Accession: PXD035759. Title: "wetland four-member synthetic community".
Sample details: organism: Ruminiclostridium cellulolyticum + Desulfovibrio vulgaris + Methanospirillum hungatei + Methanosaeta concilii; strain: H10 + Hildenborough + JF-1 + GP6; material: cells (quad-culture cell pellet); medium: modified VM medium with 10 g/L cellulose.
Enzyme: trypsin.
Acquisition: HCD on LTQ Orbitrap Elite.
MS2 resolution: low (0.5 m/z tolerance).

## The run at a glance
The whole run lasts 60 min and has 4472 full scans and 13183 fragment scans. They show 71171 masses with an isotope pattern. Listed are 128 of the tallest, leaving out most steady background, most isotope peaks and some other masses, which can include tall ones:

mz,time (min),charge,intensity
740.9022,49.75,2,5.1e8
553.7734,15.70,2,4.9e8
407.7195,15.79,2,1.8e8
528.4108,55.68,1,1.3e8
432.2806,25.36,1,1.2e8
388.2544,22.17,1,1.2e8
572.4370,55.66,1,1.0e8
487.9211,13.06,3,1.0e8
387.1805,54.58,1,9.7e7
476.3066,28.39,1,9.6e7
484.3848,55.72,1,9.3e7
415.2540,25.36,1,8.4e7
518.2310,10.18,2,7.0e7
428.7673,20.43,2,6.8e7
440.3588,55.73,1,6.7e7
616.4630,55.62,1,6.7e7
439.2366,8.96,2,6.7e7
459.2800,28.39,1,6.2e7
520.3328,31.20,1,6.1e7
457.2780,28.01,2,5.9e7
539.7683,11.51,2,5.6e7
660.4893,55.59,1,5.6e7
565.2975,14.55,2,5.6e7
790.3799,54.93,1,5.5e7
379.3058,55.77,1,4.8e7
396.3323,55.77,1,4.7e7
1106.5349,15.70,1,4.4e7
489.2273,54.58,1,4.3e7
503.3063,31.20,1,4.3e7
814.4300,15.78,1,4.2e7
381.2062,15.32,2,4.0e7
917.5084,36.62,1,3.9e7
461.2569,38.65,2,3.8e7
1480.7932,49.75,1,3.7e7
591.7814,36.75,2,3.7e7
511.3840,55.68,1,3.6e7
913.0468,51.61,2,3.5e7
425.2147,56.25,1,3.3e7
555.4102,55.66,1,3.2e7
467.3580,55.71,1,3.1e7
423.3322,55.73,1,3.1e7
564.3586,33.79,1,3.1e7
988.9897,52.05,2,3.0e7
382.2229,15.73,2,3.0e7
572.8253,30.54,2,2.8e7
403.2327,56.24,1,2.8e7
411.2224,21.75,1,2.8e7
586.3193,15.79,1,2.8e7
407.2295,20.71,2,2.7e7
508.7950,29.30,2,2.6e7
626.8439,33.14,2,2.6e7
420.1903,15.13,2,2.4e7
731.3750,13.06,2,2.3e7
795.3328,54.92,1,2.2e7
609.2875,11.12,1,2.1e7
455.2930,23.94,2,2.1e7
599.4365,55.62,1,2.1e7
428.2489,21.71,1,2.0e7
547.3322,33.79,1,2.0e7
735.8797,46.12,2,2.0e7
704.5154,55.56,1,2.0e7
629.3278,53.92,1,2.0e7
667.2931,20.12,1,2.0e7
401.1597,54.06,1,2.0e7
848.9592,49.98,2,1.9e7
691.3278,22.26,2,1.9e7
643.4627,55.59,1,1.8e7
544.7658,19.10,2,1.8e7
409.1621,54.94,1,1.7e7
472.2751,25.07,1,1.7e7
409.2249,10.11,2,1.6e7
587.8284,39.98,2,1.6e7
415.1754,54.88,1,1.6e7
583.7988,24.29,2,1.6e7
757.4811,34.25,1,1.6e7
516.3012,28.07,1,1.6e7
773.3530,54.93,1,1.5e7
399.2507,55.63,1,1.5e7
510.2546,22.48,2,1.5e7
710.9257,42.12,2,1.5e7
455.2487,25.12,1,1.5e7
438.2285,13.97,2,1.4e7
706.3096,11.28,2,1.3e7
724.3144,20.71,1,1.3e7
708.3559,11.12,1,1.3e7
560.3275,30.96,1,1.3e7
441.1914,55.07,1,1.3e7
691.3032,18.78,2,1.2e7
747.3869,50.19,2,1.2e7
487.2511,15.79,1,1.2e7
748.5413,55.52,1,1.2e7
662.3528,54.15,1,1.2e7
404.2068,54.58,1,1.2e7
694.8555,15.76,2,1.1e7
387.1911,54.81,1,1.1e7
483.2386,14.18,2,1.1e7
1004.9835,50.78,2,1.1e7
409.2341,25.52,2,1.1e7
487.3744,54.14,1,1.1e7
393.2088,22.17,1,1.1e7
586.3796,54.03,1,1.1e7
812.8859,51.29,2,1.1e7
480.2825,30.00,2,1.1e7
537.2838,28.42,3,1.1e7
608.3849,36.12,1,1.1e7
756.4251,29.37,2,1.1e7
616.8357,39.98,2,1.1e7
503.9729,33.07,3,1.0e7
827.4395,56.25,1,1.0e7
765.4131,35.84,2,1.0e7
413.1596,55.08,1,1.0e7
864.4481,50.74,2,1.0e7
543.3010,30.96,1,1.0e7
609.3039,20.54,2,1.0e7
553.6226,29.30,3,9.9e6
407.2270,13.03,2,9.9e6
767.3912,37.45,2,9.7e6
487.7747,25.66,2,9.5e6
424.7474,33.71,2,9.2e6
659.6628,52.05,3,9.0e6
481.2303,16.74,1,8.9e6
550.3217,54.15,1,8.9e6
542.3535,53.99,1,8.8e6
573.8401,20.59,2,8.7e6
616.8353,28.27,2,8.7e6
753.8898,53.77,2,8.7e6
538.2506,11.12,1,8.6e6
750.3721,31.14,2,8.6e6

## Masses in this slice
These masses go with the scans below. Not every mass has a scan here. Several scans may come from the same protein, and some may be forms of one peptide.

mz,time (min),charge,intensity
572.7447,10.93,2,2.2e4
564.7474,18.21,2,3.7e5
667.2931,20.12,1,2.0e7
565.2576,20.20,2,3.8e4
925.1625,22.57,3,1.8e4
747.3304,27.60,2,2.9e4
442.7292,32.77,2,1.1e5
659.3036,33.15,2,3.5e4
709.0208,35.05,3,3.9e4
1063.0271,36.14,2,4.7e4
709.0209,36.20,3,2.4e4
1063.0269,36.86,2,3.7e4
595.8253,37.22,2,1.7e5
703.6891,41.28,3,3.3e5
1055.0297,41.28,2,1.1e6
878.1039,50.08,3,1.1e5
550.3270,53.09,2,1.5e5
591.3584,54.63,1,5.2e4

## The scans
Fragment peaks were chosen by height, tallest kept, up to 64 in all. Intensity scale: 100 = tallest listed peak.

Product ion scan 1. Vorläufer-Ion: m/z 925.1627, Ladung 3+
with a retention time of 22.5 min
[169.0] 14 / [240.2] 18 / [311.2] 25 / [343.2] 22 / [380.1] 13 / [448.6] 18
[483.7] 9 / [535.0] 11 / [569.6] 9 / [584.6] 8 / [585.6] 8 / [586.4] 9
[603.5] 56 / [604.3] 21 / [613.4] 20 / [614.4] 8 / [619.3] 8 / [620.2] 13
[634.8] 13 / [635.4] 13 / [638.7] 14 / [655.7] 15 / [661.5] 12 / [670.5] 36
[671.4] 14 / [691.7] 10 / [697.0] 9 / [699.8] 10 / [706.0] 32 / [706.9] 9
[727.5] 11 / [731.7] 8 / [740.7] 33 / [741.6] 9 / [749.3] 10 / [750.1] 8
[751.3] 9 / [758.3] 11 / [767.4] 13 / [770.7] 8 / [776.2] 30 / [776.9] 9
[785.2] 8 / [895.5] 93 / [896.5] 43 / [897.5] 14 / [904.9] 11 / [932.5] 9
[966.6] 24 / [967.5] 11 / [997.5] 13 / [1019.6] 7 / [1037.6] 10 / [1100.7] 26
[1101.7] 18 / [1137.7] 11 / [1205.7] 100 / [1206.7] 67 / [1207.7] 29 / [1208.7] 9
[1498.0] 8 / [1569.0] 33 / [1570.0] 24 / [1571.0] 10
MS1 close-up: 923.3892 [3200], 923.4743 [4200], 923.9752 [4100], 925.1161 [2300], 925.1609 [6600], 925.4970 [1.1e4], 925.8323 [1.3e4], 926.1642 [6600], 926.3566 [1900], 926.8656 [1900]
Peaks accounted for:
613.4: y7
670.5: y8 +G
727.5: y9 +G
895.5: y11 +PA
448.6: y11++
966.6: y12 +A
1037.6: y13 +A
1205.7: y15 +PA
603.5: y15++
343.2: b4
932.5: b10
1100.7: b12 +PA
706.0: b16++
1569.0: b18 +SA
785.2: b18++
904.9: b21++ +PAA
1019.6: y13-H2O
697.0: b16-H2O++
776.2: b18-H2O++
740.7: b17-H2O++ or y27-H2O+++
614.4: y7 isotope
671.4: y8 isotope
896.5: y11 isotope
967.5: y12 isotope
1101.7: b12 isotope
1206.7: y15 isotope
1570.0: b18 isotope
Possible sequences:
1. AVATPPRPAAPAPAAASAPAAAPAGGPPAGGSK, 90%
From: Chemotaxis protein CheA (cheA-3, Q72AC5, Nitratidesulfovibrio vulgaris)

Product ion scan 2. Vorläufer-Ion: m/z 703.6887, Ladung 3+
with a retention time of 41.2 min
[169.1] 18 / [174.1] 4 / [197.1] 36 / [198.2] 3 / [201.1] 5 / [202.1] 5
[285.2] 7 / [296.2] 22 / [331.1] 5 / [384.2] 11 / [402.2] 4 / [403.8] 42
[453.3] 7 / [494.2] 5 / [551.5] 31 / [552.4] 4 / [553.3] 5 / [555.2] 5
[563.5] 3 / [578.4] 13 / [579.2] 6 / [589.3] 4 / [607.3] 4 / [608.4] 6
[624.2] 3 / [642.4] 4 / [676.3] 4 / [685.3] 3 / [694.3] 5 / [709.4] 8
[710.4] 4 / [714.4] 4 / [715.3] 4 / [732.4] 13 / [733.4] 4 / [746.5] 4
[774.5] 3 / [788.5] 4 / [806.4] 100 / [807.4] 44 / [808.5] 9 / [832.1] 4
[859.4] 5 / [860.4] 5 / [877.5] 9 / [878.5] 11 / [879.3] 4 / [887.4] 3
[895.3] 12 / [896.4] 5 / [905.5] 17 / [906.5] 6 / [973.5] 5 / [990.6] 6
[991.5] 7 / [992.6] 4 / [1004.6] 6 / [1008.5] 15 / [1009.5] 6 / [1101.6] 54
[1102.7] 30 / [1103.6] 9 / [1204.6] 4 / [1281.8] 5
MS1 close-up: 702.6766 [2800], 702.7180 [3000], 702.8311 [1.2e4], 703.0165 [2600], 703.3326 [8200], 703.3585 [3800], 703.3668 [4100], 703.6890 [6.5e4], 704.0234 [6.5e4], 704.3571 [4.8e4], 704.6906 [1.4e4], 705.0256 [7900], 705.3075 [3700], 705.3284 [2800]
Peaks accounted for:
578.4: y6
709.4: y7 +M
806.4: y8 +P
403.8: y8++
905.5: y9 +V
453.3: y9++
1004.6: y10 +V
1101.6: y11 +P
551.5: y11++
202.1: b2 +NS
402.2: b4 +TV
732.4: b7 +SQD
895.3: b8 +Y
1008.5: b9 +I
553.3: b10++ +P
1204.6: b11 +V
788.5: y8-H2O
285.2: b3-H2O
384.2: b4-H2O
714.4: b7-H2O
715.3: b7-NH3
877.5: b8-H2O
878.5: b8-NH3
991.5: b9-NH3
174.1: a2
589.3: a6
579.2: y6 isotope
710.4: y7 isotope
733.4: b7 isotope
807.4: y8 isotope
879.3: b8-NH3 isotope
896.4: b8 isotope
906.5: y9 isotope
992.6: b9-NH3 isotope
1009.5: b9 isotope
1102.7: y11 isotope
Possible sequences:
1. NSTVSQDYIPVVPMGTSVSK, 99%
From: Ig domain protein group 2 domain protein (Ccel_2358, B8I5F6)

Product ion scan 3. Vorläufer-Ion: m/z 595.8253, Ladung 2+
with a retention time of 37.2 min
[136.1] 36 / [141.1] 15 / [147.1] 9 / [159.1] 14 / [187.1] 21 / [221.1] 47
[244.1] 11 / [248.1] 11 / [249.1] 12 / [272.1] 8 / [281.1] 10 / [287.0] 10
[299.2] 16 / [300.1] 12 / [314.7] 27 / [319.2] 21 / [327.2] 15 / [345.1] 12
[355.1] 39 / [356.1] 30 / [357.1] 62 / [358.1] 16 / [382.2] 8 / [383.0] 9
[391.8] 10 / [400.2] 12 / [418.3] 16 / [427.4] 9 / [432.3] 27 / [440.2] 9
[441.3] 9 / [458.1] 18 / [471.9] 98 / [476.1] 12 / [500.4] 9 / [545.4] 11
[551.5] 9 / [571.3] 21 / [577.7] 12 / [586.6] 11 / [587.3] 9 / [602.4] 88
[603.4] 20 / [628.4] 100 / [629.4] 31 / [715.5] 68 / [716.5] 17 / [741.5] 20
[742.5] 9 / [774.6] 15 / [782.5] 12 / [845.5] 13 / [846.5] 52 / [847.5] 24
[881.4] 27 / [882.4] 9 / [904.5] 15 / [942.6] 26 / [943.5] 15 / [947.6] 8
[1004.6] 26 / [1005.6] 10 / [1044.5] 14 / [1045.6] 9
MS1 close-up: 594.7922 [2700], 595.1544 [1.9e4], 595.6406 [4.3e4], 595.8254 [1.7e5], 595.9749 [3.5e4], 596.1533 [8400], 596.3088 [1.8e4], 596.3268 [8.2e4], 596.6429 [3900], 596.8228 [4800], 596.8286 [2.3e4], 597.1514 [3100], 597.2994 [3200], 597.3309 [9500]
Peaks accounted for:
147.1: y1 +K
248.1: y2 +T
319.2: y3 +A
432.3: y4 +L
545.4: y5 +I
602.4: y6 +G
715.5: y7 +I
846.5: y8 +M
947.6: y9 +T
1004.6: y10 +G
187.1: b2 +AD
244.1: b3 +G
345.1: b4 +T
476.1: b5 +M
1044.5: b11
327.2: b4-H2O
458.1: b5-H2O
571.3: b6-H2O
159.1: a2
603.4: y6 isotope
716.5: y7 isotope
847.5: y8 isotope
1005.6: y10 isotope
1045.6: b11 isotope
Possible sequences:
1. ADGTMIGILATK, 99%
From: Translation initiation factor IF-3 (infC, B8I0U0)

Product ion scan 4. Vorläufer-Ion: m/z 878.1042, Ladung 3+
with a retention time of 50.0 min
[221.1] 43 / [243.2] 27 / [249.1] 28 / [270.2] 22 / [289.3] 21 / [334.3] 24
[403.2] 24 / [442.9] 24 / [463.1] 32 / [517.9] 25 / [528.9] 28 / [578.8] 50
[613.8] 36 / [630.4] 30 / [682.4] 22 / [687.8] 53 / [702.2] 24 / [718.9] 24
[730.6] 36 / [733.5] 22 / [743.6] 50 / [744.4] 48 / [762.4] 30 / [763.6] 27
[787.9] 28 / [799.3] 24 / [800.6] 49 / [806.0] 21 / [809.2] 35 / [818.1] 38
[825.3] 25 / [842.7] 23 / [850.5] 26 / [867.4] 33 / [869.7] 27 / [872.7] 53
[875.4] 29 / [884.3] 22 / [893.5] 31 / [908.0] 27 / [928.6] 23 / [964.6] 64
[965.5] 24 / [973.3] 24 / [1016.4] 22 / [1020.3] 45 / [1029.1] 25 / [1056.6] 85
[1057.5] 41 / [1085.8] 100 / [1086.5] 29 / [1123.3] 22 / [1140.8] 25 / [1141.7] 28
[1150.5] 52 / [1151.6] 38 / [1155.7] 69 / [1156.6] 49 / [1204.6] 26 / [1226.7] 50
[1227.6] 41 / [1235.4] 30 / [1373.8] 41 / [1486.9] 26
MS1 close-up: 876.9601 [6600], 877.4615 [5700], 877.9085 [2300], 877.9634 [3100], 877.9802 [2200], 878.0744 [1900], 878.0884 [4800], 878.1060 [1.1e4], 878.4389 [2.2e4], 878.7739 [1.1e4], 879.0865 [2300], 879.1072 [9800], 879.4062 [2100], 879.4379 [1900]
Peaks accounted for:
884.3: y9
442.9: y9++
1056.6: y11 +GD
528.9: y11++
1155.7: y12 +V
578.8: y12++
1226.7: y13 +A
613.8: y13++
1373.8: y14 +F
687.8: y14++
1486.9: y15 +L
800.6: y16++ +L
964.6: y19++ +NDV
1085.8: y21++ +NQ
1150.5: y22++ +E
1235.4: y24++ +GL
221.1: b2 +YG
334.3: b3 +L
875.4: b16++
1016.4: b9-NH3
730.6: b13-H2O++
1057.5: y11 isotope
1156.6: y12 isotope
1227.6: y13 isotope
Possible sequences:
1. YGLENQNDVLLFAVGDGNHSLASAK, 99%
From: DUF1015 domain-containing protein (Ccel_1193, B8I0H5)

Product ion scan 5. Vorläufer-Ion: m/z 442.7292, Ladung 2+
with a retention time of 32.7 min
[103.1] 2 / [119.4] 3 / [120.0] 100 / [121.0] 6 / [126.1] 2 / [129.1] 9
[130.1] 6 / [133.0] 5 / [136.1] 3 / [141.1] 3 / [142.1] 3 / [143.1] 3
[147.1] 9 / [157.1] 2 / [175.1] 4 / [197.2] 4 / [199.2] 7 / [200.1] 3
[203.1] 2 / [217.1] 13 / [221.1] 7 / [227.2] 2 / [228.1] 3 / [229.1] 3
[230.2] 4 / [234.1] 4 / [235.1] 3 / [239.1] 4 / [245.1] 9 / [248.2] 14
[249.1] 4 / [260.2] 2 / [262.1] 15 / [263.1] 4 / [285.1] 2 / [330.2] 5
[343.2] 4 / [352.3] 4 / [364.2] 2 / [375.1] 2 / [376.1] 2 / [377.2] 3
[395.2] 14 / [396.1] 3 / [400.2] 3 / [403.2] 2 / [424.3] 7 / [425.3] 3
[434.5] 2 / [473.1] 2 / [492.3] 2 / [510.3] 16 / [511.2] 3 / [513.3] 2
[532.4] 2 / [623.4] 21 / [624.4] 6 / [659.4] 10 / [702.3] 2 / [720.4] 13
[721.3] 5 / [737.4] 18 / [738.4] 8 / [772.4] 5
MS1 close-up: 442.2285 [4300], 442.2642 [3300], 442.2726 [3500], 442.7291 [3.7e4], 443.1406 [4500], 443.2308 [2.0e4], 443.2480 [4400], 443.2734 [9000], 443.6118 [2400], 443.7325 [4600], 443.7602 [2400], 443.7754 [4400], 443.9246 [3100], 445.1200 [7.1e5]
Peaks accounted for:
147.1: y1 +K
248.2: y2 +T
395.2: y3 +F
510.3: y4 +D
623.4: y5 +I
737.4: y6 +N
262.1: b2 +FN
738.4: b6
129.1: y1-H2O
230.2: y2-H2O
377.2: y3-H2O
492.3: y4-H2O
245.1: b2-NH3
473.1: b4-NH3
234.1: a2
720.4: y6-NH3 or b6-H2O
396.1: y3 isotope
511.2: y4 isotope
624.4: y5 isotope
Possible sequences:
1. FNIDFTK, 98%
From: Peptide maturation system acyl carrier-related protein (Ccel_2598, B8I6T4)

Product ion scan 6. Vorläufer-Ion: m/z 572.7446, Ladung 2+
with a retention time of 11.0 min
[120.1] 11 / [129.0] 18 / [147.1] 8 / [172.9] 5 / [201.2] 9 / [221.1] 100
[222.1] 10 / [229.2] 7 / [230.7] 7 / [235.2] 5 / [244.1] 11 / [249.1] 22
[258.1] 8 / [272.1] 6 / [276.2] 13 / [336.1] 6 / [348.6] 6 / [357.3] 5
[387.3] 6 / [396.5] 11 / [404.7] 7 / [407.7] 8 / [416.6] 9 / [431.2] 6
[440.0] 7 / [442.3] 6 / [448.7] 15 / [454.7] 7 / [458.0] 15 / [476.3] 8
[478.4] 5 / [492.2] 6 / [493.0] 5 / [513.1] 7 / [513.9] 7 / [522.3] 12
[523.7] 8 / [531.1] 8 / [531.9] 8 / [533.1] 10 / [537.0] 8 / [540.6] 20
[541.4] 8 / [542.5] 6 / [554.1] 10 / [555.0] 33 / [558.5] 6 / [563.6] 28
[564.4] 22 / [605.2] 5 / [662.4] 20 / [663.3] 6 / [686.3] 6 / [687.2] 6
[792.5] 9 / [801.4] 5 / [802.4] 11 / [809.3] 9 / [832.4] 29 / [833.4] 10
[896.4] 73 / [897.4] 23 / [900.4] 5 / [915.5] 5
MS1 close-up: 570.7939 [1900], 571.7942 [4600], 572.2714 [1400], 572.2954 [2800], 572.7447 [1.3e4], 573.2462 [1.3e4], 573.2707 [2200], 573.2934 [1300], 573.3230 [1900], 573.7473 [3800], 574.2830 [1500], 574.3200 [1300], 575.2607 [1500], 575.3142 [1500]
Peaks accounted for:
147.1: y1 +K
276.2: y2 +E
476.3: y4 +AE
605.2: y5 +E
662.4: y6 +G
809.3: y7 +M(ox)
896.4: y8 +S
448.7: y8++
249.1: b2 +TF
336.1: b3 +S
129.0: y1-H2O
258.1: y2-H2O
221.1: a2
522.3: y9++ or b5-H2O
563.6: p-H2O++
120.1: imm F
663.3: y6 isotope
897.4: y8 isotope
Possible sequences:
1. TFSM(ox)GEAEEK, 99%
From: DUF1015 domain-containing protein (Ccel_1193, B8I0H5)

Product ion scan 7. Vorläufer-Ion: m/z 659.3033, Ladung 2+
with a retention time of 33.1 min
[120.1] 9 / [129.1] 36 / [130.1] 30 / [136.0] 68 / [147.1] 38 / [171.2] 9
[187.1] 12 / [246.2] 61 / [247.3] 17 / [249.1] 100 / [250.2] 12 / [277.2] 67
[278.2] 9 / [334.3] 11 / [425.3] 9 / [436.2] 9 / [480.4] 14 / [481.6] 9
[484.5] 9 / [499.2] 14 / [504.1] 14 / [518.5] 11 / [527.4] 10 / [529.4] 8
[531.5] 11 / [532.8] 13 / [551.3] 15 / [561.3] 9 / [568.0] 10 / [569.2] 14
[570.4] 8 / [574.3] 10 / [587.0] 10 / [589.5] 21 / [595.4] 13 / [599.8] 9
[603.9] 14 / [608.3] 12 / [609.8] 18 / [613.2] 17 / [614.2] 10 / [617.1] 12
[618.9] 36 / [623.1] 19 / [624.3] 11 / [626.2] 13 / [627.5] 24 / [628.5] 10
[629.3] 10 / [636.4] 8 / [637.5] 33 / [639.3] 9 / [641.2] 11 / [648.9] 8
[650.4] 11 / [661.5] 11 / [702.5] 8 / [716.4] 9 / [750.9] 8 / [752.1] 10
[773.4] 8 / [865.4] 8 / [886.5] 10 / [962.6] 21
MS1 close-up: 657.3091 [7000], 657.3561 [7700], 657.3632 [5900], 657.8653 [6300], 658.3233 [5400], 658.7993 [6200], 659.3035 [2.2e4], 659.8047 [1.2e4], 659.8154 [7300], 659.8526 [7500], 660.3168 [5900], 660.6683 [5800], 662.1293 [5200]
Peaks accounted for: nothing assigned
Possible sequences: none found

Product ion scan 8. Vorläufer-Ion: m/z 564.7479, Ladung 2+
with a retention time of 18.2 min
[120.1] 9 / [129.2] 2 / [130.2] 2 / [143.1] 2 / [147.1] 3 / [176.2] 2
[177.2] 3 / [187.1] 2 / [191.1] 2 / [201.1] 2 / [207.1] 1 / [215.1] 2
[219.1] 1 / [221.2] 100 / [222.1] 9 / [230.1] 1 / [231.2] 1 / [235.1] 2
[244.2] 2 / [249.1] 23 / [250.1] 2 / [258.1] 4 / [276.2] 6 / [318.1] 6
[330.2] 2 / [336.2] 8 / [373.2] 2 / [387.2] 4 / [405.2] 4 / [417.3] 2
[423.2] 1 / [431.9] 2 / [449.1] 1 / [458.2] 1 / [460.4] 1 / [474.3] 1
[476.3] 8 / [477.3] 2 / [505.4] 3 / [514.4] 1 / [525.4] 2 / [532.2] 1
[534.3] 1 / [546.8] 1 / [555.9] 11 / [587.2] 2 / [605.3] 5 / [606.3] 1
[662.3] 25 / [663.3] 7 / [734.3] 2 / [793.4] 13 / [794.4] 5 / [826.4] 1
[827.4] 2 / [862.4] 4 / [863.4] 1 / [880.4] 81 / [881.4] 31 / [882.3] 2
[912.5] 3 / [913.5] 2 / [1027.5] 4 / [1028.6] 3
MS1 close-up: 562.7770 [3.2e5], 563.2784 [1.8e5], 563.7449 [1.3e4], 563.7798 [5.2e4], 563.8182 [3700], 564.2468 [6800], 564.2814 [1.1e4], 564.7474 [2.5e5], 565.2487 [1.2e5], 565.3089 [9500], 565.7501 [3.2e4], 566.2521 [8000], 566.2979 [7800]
Relative to scan 6, this peptide measures about 15.99 Da lighter. The peaks in common include that scan's b2, b3, y1, y2, y4, y5 and y6. Moved by the same mass: scan 6's y7 to 793.4, y8 to 880.4.
Peaks accounted for:
147.1: y1 +K
276.2: y2 +E
405.2: y3 +E
476.3: y4 +A
605.3: y5 +E
662.3: y6 +G
793.4: y7 +M
880.4: y8 +S
1027.5: y9 +F
249.1: b2 +TF
336.2: b3 +S
258.1: y2-H2O
387.2: y3-H2O
862.4: y8-H2O
431.9: y8-H2O++
505.4: y9-H2O++
318.1: b3-H2O
221.2: a2
555.9: p-H2O++
120.1: imm F
477.3: y4 isotope
606.3: y5 isotope
663.3: y6 isotope
794.4: y7 isotope
881.4: y8 isotope
1028.6: y9 isotope
Possible sequences:
1. TFSMGEAEEK, 99%
From: DUF1015 domain-containing protein (Ccel_1193, B8I0H5)

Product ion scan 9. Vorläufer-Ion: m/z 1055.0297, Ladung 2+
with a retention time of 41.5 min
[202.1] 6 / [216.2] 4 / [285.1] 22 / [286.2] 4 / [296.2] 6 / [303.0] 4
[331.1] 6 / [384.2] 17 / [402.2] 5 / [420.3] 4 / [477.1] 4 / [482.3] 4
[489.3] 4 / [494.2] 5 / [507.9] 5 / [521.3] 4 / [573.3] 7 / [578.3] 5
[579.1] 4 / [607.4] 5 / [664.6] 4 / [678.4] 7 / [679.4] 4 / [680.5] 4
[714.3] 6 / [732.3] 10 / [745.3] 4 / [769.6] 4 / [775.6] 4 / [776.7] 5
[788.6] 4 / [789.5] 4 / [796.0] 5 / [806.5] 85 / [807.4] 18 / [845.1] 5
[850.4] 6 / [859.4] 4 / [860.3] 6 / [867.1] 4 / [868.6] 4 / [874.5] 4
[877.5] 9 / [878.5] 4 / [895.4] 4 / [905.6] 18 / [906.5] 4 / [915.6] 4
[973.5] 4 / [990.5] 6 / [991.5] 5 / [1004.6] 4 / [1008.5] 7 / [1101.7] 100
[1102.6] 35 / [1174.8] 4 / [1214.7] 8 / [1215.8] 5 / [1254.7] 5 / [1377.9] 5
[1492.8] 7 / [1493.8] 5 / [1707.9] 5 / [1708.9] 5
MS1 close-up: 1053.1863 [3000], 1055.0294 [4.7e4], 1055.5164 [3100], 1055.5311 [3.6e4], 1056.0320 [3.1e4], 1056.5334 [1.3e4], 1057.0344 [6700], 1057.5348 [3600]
Same neutral mass as scan 2, in a different charge state and at about the same time. Shared peaks include scan 2's b7, b8, b9, y6, y8, y9, y10 and y11.
Peaks accounted for:
420.3: y4
521.3: y5 +T
578.3: y6 +G
806.5: y8 +PM
905.6: y9 +V
1004.6: y10 +V
1101.7: y11 +P
1214.7: y12 +I
1492.8: y14 +DY
1707.9: y16 +SQ
202.1: b2 +NS
303.0: b3 +T
489.3: b5 +VS
732.3: b7 +QD
895.4: b8 +Y
1008.5: b9 +I
216.2: y2-H2O
789.5: y8-NH3
285.1: b3-H2O
384.2: b4-H2O
714.3: b7-H2O
877.5: b8-H2O
990.5: b9-H2O
807.4: y8 isotope
906.5: y9 isotope
1102.6: y11 isotope
1215.8: y12 isotope
1493.8: y14 isotope
1708.9: y16 isotope
Possible sequences:
1. NSTVSQDYIPVVPMGTSVSK, 99%
From: Ig domain protein group 2 domain protein (Ccel_2358, B8I5F6)

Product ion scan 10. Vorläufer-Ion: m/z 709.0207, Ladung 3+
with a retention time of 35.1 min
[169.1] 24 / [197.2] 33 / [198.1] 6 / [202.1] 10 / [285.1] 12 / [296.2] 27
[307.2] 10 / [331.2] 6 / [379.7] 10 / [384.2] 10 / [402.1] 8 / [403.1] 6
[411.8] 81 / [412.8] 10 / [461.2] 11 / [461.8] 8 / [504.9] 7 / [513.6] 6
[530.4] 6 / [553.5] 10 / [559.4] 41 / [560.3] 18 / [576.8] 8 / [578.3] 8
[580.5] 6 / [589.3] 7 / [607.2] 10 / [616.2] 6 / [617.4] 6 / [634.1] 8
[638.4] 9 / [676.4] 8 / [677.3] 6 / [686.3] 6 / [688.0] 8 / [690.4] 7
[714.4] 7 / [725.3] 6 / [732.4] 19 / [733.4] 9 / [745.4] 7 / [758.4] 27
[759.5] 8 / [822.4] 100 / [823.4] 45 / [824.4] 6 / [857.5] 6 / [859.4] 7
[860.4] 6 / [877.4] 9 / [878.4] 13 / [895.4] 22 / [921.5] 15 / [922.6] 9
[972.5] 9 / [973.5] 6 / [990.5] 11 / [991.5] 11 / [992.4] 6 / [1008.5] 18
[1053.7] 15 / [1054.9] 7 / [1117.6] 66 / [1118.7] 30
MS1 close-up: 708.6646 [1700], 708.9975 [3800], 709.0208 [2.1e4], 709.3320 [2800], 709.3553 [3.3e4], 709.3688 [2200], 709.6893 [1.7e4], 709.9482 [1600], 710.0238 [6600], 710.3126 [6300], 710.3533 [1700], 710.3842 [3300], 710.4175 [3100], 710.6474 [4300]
Relative to scan 9, the neutral mass is about 16.00 Da heavier. Recurring here: that scan's b2, b7, b8, b9 and y6. Shifted by that mass: that scan's y8 to 822.4, y9 to 921.5, y11 to 1117.6.
Peaks accounted for:
578.3: y6
725.3: y7 +M(ox)
822.4: y8 +P
411.8: y8++
921.5: y9 +V
1117.6: y11 +PV
559.4: y11++
202.1: b2 +NS
402.1: b4 +TV
617.4: b6 +SQ
732.4: b7 +D
895.4: b8 +Y
1008.5: b9 +I
553.5: b10++ +P
384.2: b4-H2O
714.4: b7-H2O
877.4: b8-H2O
878.4: b8-NH3
991.5: b9-NH3
461.2: y9++ or a5
733.4: b7 isotope
823.4: y8 isotope
922.6: y9 isotope
992.4: b9-NH3 isotope
1118.7: y11 isotope
Possible sequences:
1. NSTVSQDYIPVVPM(ox)GTSVSK, 99%
From: Ig domain protein group 2 domain protein (Ccel_2358, B8I5F6)

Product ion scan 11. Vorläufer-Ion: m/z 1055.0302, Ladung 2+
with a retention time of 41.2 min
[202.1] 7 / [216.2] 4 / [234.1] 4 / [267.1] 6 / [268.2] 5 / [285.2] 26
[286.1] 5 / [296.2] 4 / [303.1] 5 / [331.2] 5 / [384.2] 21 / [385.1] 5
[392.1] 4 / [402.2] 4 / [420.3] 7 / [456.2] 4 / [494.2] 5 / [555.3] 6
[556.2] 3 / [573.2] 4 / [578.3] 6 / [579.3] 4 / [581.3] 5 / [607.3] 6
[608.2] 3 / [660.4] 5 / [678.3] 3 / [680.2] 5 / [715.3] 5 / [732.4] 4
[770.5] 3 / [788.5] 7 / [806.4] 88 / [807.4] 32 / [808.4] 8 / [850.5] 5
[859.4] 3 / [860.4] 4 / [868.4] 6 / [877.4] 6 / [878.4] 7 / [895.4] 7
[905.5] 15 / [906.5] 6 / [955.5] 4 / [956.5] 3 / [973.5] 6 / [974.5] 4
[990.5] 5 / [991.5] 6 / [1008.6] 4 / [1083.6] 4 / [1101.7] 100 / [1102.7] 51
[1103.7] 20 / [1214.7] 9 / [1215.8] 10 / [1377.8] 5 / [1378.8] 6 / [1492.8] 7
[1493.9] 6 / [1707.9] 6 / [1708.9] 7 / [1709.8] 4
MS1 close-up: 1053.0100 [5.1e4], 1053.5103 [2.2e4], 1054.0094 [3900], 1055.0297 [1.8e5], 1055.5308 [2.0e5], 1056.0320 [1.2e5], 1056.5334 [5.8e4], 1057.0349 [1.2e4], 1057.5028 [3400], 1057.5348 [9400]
The same precursor as scan 9 and at about the same time. Shared peaks include that scan's y4, y6, y8, y9, y11, y12, y14 and y16.
Peaks accounted for:
234.1: y2 +SK
420.3: y4 +SV
578.3: y6 +GT
806.4: y8 +PM
905.5: y9 +V
1101.7: y11 +PV
1214.7: y12 +I
1377.8: y13 +Y
1492.8: y14 +D
1707.9: y16 +SQ
202.1: b2 +NS
303.1: b3 +T
732.4: b7
895.4: b8 +Y
1008.6: b9 +I
216.2: y2-H2O
788.5: y8-H2O
1083.6: y11-H2O
285.2: b3-H2O
384.2: b4-H2O
715.3: b7-NH3
877.4: b8-H2O
878.4: b8-NH3
990.5: b9-H2O
991.5: b9-NH3
807.4: y8 isotope
906.5: y9 isotope
1102.7: y11 isotope
1493.9: y14 isotope
1708.9: y16 isotope
Possible sequences:
1. NSTVSQDYIPVVPMGTSVSK, 99%
From: Ig domain protein group 2 domain protein (Ccel_2358, B8I5F6)

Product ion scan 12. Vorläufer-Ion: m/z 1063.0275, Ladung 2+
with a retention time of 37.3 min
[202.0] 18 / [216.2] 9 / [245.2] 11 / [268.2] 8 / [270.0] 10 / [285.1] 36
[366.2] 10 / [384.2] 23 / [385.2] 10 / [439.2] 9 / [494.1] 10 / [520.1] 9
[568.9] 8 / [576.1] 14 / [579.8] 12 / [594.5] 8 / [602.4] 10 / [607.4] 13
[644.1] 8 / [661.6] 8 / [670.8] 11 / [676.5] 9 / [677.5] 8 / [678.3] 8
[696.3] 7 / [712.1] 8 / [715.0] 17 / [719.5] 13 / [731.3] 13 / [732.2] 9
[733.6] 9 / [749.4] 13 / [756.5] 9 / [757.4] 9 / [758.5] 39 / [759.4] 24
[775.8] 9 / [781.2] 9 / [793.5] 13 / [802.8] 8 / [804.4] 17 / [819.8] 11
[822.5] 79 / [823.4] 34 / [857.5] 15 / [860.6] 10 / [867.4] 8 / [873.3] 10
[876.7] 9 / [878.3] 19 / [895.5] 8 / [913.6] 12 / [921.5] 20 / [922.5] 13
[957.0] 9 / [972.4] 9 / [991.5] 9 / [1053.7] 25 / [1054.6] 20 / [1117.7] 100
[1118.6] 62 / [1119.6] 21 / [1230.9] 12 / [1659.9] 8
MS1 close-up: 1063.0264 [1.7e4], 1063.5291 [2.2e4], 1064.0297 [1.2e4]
Same neutral mass as scan 10, in a different charge state, but 2 min later. The peaks in common include scan 10's b2, b8, y8, y9 and y11.
Peaks accounted for:
822.5: y8
921.5: y9 +V
1117.7: y11 +PV
202.0: b2 +NS
895.5: b8
216.2: y2-H2O
804.4: y8-H2O
285.1: b3-H2O
384.2: b4-H2O
878.3: b8-NH3
991.5: b9-NH3
867.4: a8
823.4: y8 isotope
922.5: y9 isotope
1118.6: y11 isotope
Possible sequences:
1. NSTVSQDYIPVVPM(ox)GTSVSK, 90%
From: Ig domain protein group 2 domain protein (Ccel_2358, B8I5F6)

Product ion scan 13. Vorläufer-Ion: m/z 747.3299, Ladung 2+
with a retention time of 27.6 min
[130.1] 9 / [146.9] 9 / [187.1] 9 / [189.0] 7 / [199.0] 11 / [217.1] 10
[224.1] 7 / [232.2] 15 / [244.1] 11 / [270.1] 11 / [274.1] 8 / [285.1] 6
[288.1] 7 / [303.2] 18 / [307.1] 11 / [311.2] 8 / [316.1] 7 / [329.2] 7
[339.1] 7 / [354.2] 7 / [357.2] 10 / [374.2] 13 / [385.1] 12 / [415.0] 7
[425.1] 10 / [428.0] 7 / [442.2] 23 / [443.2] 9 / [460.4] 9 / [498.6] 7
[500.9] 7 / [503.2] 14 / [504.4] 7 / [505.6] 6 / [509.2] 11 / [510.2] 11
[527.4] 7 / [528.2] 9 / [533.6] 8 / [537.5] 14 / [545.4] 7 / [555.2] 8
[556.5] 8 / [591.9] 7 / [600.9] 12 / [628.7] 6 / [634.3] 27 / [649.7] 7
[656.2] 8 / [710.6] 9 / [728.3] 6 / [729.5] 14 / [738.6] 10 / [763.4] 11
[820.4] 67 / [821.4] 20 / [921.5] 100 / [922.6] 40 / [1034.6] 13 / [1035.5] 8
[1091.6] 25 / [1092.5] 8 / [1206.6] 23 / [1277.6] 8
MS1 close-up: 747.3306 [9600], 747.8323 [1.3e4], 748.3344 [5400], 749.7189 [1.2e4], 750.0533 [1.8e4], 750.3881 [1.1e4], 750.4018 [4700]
Peaks accounted for:
232.2: y2 +GR
303.2: y3 +A
374.2: y4 +A
503.2: y5 +E
634.3: y6 +M
763.4: y7 +E
820.4: y8 +G
921.5: y9 +T
1034.6: y10 +L
1091.6: y11 +G
1206.6: y12 +D
1277.6: y13 +A
217.1: b2 +ES
288.1: b3 +A
357.2: y4-NH3
537.5: y11-H2O++
270.1: b3-H2O
385.1: b4-H2O
442.2: b5-H2O
189.0: a2
545.4: a6
738.6: p-H2O++
443.2: b5-H2O isotope
821.4: y8 isotope
922.6: y9 isotope
1035.5: y10 isotope
1092.5: y11 isotope
Possible sequences:
1. ESADGLTGEMEAAGR, 99%
From: Methyl-accepting chemotaxis protein (DVU_0668, Q72EB0, Nitratidesulfovibrio vulgaris)

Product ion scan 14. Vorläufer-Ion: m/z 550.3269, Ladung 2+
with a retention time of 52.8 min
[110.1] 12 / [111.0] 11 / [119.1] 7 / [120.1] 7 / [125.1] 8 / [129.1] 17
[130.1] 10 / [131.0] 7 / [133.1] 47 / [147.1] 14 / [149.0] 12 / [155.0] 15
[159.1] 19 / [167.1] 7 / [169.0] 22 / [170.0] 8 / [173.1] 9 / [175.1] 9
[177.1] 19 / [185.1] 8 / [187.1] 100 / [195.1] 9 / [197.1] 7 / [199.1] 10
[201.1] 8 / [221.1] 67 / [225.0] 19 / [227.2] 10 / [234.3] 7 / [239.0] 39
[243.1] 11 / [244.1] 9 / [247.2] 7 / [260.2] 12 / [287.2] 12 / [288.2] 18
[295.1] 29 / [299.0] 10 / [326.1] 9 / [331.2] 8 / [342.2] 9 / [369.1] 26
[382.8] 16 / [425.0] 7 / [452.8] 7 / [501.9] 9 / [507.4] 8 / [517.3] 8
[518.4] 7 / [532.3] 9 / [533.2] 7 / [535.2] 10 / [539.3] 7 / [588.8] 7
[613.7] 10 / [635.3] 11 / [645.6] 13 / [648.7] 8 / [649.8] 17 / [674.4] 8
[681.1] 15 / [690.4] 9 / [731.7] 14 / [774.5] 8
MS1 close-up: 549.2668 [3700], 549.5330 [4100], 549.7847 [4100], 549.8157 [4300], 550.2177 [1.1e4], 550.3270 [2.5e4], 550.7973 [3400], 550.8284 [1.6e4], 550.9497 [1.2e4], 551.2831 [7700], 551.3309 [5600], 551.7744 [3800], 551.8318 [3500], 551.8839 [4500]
Peaks accounted for: nothing assigned
Possible sequences: unassigned

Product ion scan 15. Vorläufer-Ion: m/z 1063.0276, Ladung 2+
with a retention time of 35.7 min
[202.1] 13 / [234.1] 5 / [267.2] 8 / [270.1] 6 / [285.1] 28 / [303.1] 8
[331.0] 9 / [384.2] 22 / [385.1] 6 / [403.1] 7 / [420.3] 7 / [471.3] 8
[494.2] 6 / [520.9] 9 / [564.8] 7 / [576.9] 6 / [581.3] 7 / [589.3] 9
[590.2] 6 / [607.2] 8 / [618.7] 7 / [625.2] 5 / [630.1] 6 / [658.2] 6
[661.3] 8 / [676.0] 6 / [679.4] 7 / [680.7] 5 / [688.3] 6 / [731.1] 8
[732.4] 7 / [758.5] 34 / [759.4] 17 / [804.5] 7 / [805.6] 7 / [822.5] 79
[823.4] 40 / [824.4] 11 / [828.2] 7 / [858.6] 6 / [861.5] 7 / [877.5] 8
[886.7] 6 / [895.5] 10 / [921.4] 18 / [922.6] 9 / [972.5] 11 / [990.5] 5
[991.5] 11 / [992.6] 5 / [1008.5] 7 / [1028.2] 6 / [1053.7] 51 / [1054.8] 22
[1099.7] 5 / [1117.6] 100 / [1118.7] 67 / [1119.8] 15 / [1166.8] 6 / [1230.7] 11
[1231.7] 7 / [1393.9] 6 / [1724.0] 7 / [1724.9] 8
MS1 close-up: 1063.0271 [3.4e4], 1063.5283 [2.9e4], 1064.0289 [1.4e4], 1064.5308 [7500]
The same precursor as scan 12, but 2 min earlier. Recurring here: scan 12's b2, b8, y8, y9 and y11.
Peaks accounted for:
234.1: y2 +SK
420.3: y4 +SV
822.5: y8
921.4: y9 +V
1117.6: y11 +PV
1230.7: y12 +I
1393.9: y13 +Y
1724.0: y16 +SQD
202.1: b2 +NS
303.1: b3 +T
732.4: b7
895.5: b8 +Y
1008.5: b9 +I
804.5: y8-H2O
1099.7: y11-H2O
285.1: b3-H2O
384.2: b4-H2O
471.3: b5-H2O
877.5: b8-H2O
990.5: b9-H2O
991.5: b9-NH3
589.3: a6
1053.7: p-H2O++
823.4: y8 isotope
922.6: y9 isotope
992.6: b9-NH3 isotope
1118.7: y11 isotope
1231.7: y12 isotope
1724.9: y16 isotope
Possible sequences:
1. NSTVSQDYIPVVPM(ox)GTSVSK, 99%
From: Ig domain protein group 2 domain protein (Ccel_2358, B8I5F6)

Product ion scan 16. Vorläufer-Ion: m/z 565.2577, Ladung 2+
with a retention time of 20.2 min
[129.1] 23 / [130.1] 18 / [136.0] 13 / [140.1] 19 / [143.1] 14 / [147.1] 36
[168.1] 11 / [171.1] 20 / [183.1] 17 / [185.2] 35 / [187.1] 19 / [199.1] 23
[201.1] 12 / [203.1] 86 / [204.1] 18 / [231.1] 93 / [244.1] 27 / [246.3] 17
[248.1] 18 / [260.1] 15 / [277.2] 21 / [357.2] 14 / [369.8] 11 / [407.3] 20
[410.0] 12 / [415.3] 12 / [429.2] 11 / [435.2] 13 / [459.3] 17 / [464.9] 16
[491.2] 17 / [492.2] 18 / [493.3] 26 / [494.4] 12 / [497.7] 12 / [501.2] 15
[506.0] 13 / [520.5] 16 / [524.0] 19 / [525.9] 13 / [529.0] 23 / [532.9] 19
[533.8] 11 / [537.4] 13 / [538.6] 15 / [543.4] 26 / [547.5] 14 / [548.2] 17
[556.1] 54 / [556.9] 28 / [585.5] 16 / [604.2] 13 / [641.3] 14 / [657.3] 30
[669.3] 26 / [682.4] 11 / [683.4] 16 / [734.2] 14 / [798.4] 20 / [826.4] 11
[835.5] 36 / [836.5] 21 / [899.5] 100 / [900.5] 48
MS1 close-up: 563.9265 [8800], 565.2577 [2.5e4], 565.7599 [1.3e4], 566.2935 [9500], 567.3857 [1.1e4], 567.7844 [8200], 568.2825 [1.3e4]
Peaks accounted for:
147.1: y1 +K
407.3: y3 +FL
683.4: y5 +M(ox)E
798.4: y6 +D
899.5: y7 +T
231.1: b2 +TE
429.2: b4-H2O
203.1: a2
556.1: p-H2O++
900.5: y7 isotope
Possible sequences:
1. TETDM(ox)EFLK, 95%
From: 2-amino-3,7-dideoxy-D-threo-hept-6-ulosonate synthase (aroA', F4BV07, Methanothrix soehngenii)

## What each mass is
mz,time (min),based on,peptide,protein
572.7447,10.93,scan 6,TFSM(ox)GEAEEK,DUF1015 domain-containing protein (B8I0H5)
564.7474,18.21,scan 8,TFSMGEAEEK,DUF1015 domain-containing protein (B8I0H5)
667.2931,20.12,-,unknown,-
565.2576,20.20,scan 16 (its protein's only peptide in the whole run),TETDM(ox)EFLK,aroA' (rests on one peptide)
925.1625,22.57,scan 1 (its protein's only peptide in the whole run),AVATPPRPAAPAPAAASAPAAAPAGGPPAGGSK,cheA-3 (rests on one peptide)
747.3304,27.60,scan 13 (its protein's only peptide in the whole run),ESADGLTGEMEAAGR,Methyl-accepting chemotaxis protein (Q72EB0) (rests on one peptide)
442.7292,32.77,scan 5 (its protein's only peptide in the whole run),FNIDFTK,Peptide maturation system acyl carrier-related protein (B8I6T4) (rests on one peptide)
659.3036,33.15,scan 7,unknown,-
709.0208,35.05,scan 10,NSTVSQDYIPVVPM(ox)GTSVSK,Ig domain protein group 2 domain protein (B8I5F6)
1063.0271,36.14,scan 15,NSTVSQDYIPVVPM(ox)GTSVSK,Ig domain protein group 2 domain protein (B8I5F6)
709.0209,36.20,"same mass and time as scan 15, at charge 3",NSTVSQDYIPVVPM(ox)GTSVSK,Ig domain protein group 2 domain protein (B8I5F6)
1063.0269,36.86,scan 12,NSTVSQDYIPVVPM(ox)GTSVSK,Ig domain protein group 2 domain protein (B8I5F6)
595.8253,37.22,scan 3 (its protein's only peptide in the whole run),ADGTMIGILATK,infC (rests on one peptide)
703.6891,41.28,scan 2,NSTVSQDYIPVVPMGTSVSK,Ig domain protein group 2 domain protein (B8I5F6)
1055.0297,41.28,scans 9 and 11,NSTVSQDYIPVVPMGTSVSK,Ig domain protein group 2 domain protein (B8I5F6)
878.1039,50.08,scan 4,YGLENQNDVLLFAVGDGNHSLASAK,DUF1015 domain-containing protein (B8I0H5)
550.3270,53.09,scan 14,unknown,-
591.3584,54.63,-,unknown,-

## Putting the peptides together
- Scans 4, 6 and 8: 2 peptides of DUF1015 domain-containing protein (Ccel_1193, B8I0H5). These scans cover residues 231-255 and 415-424 of its 434 residues.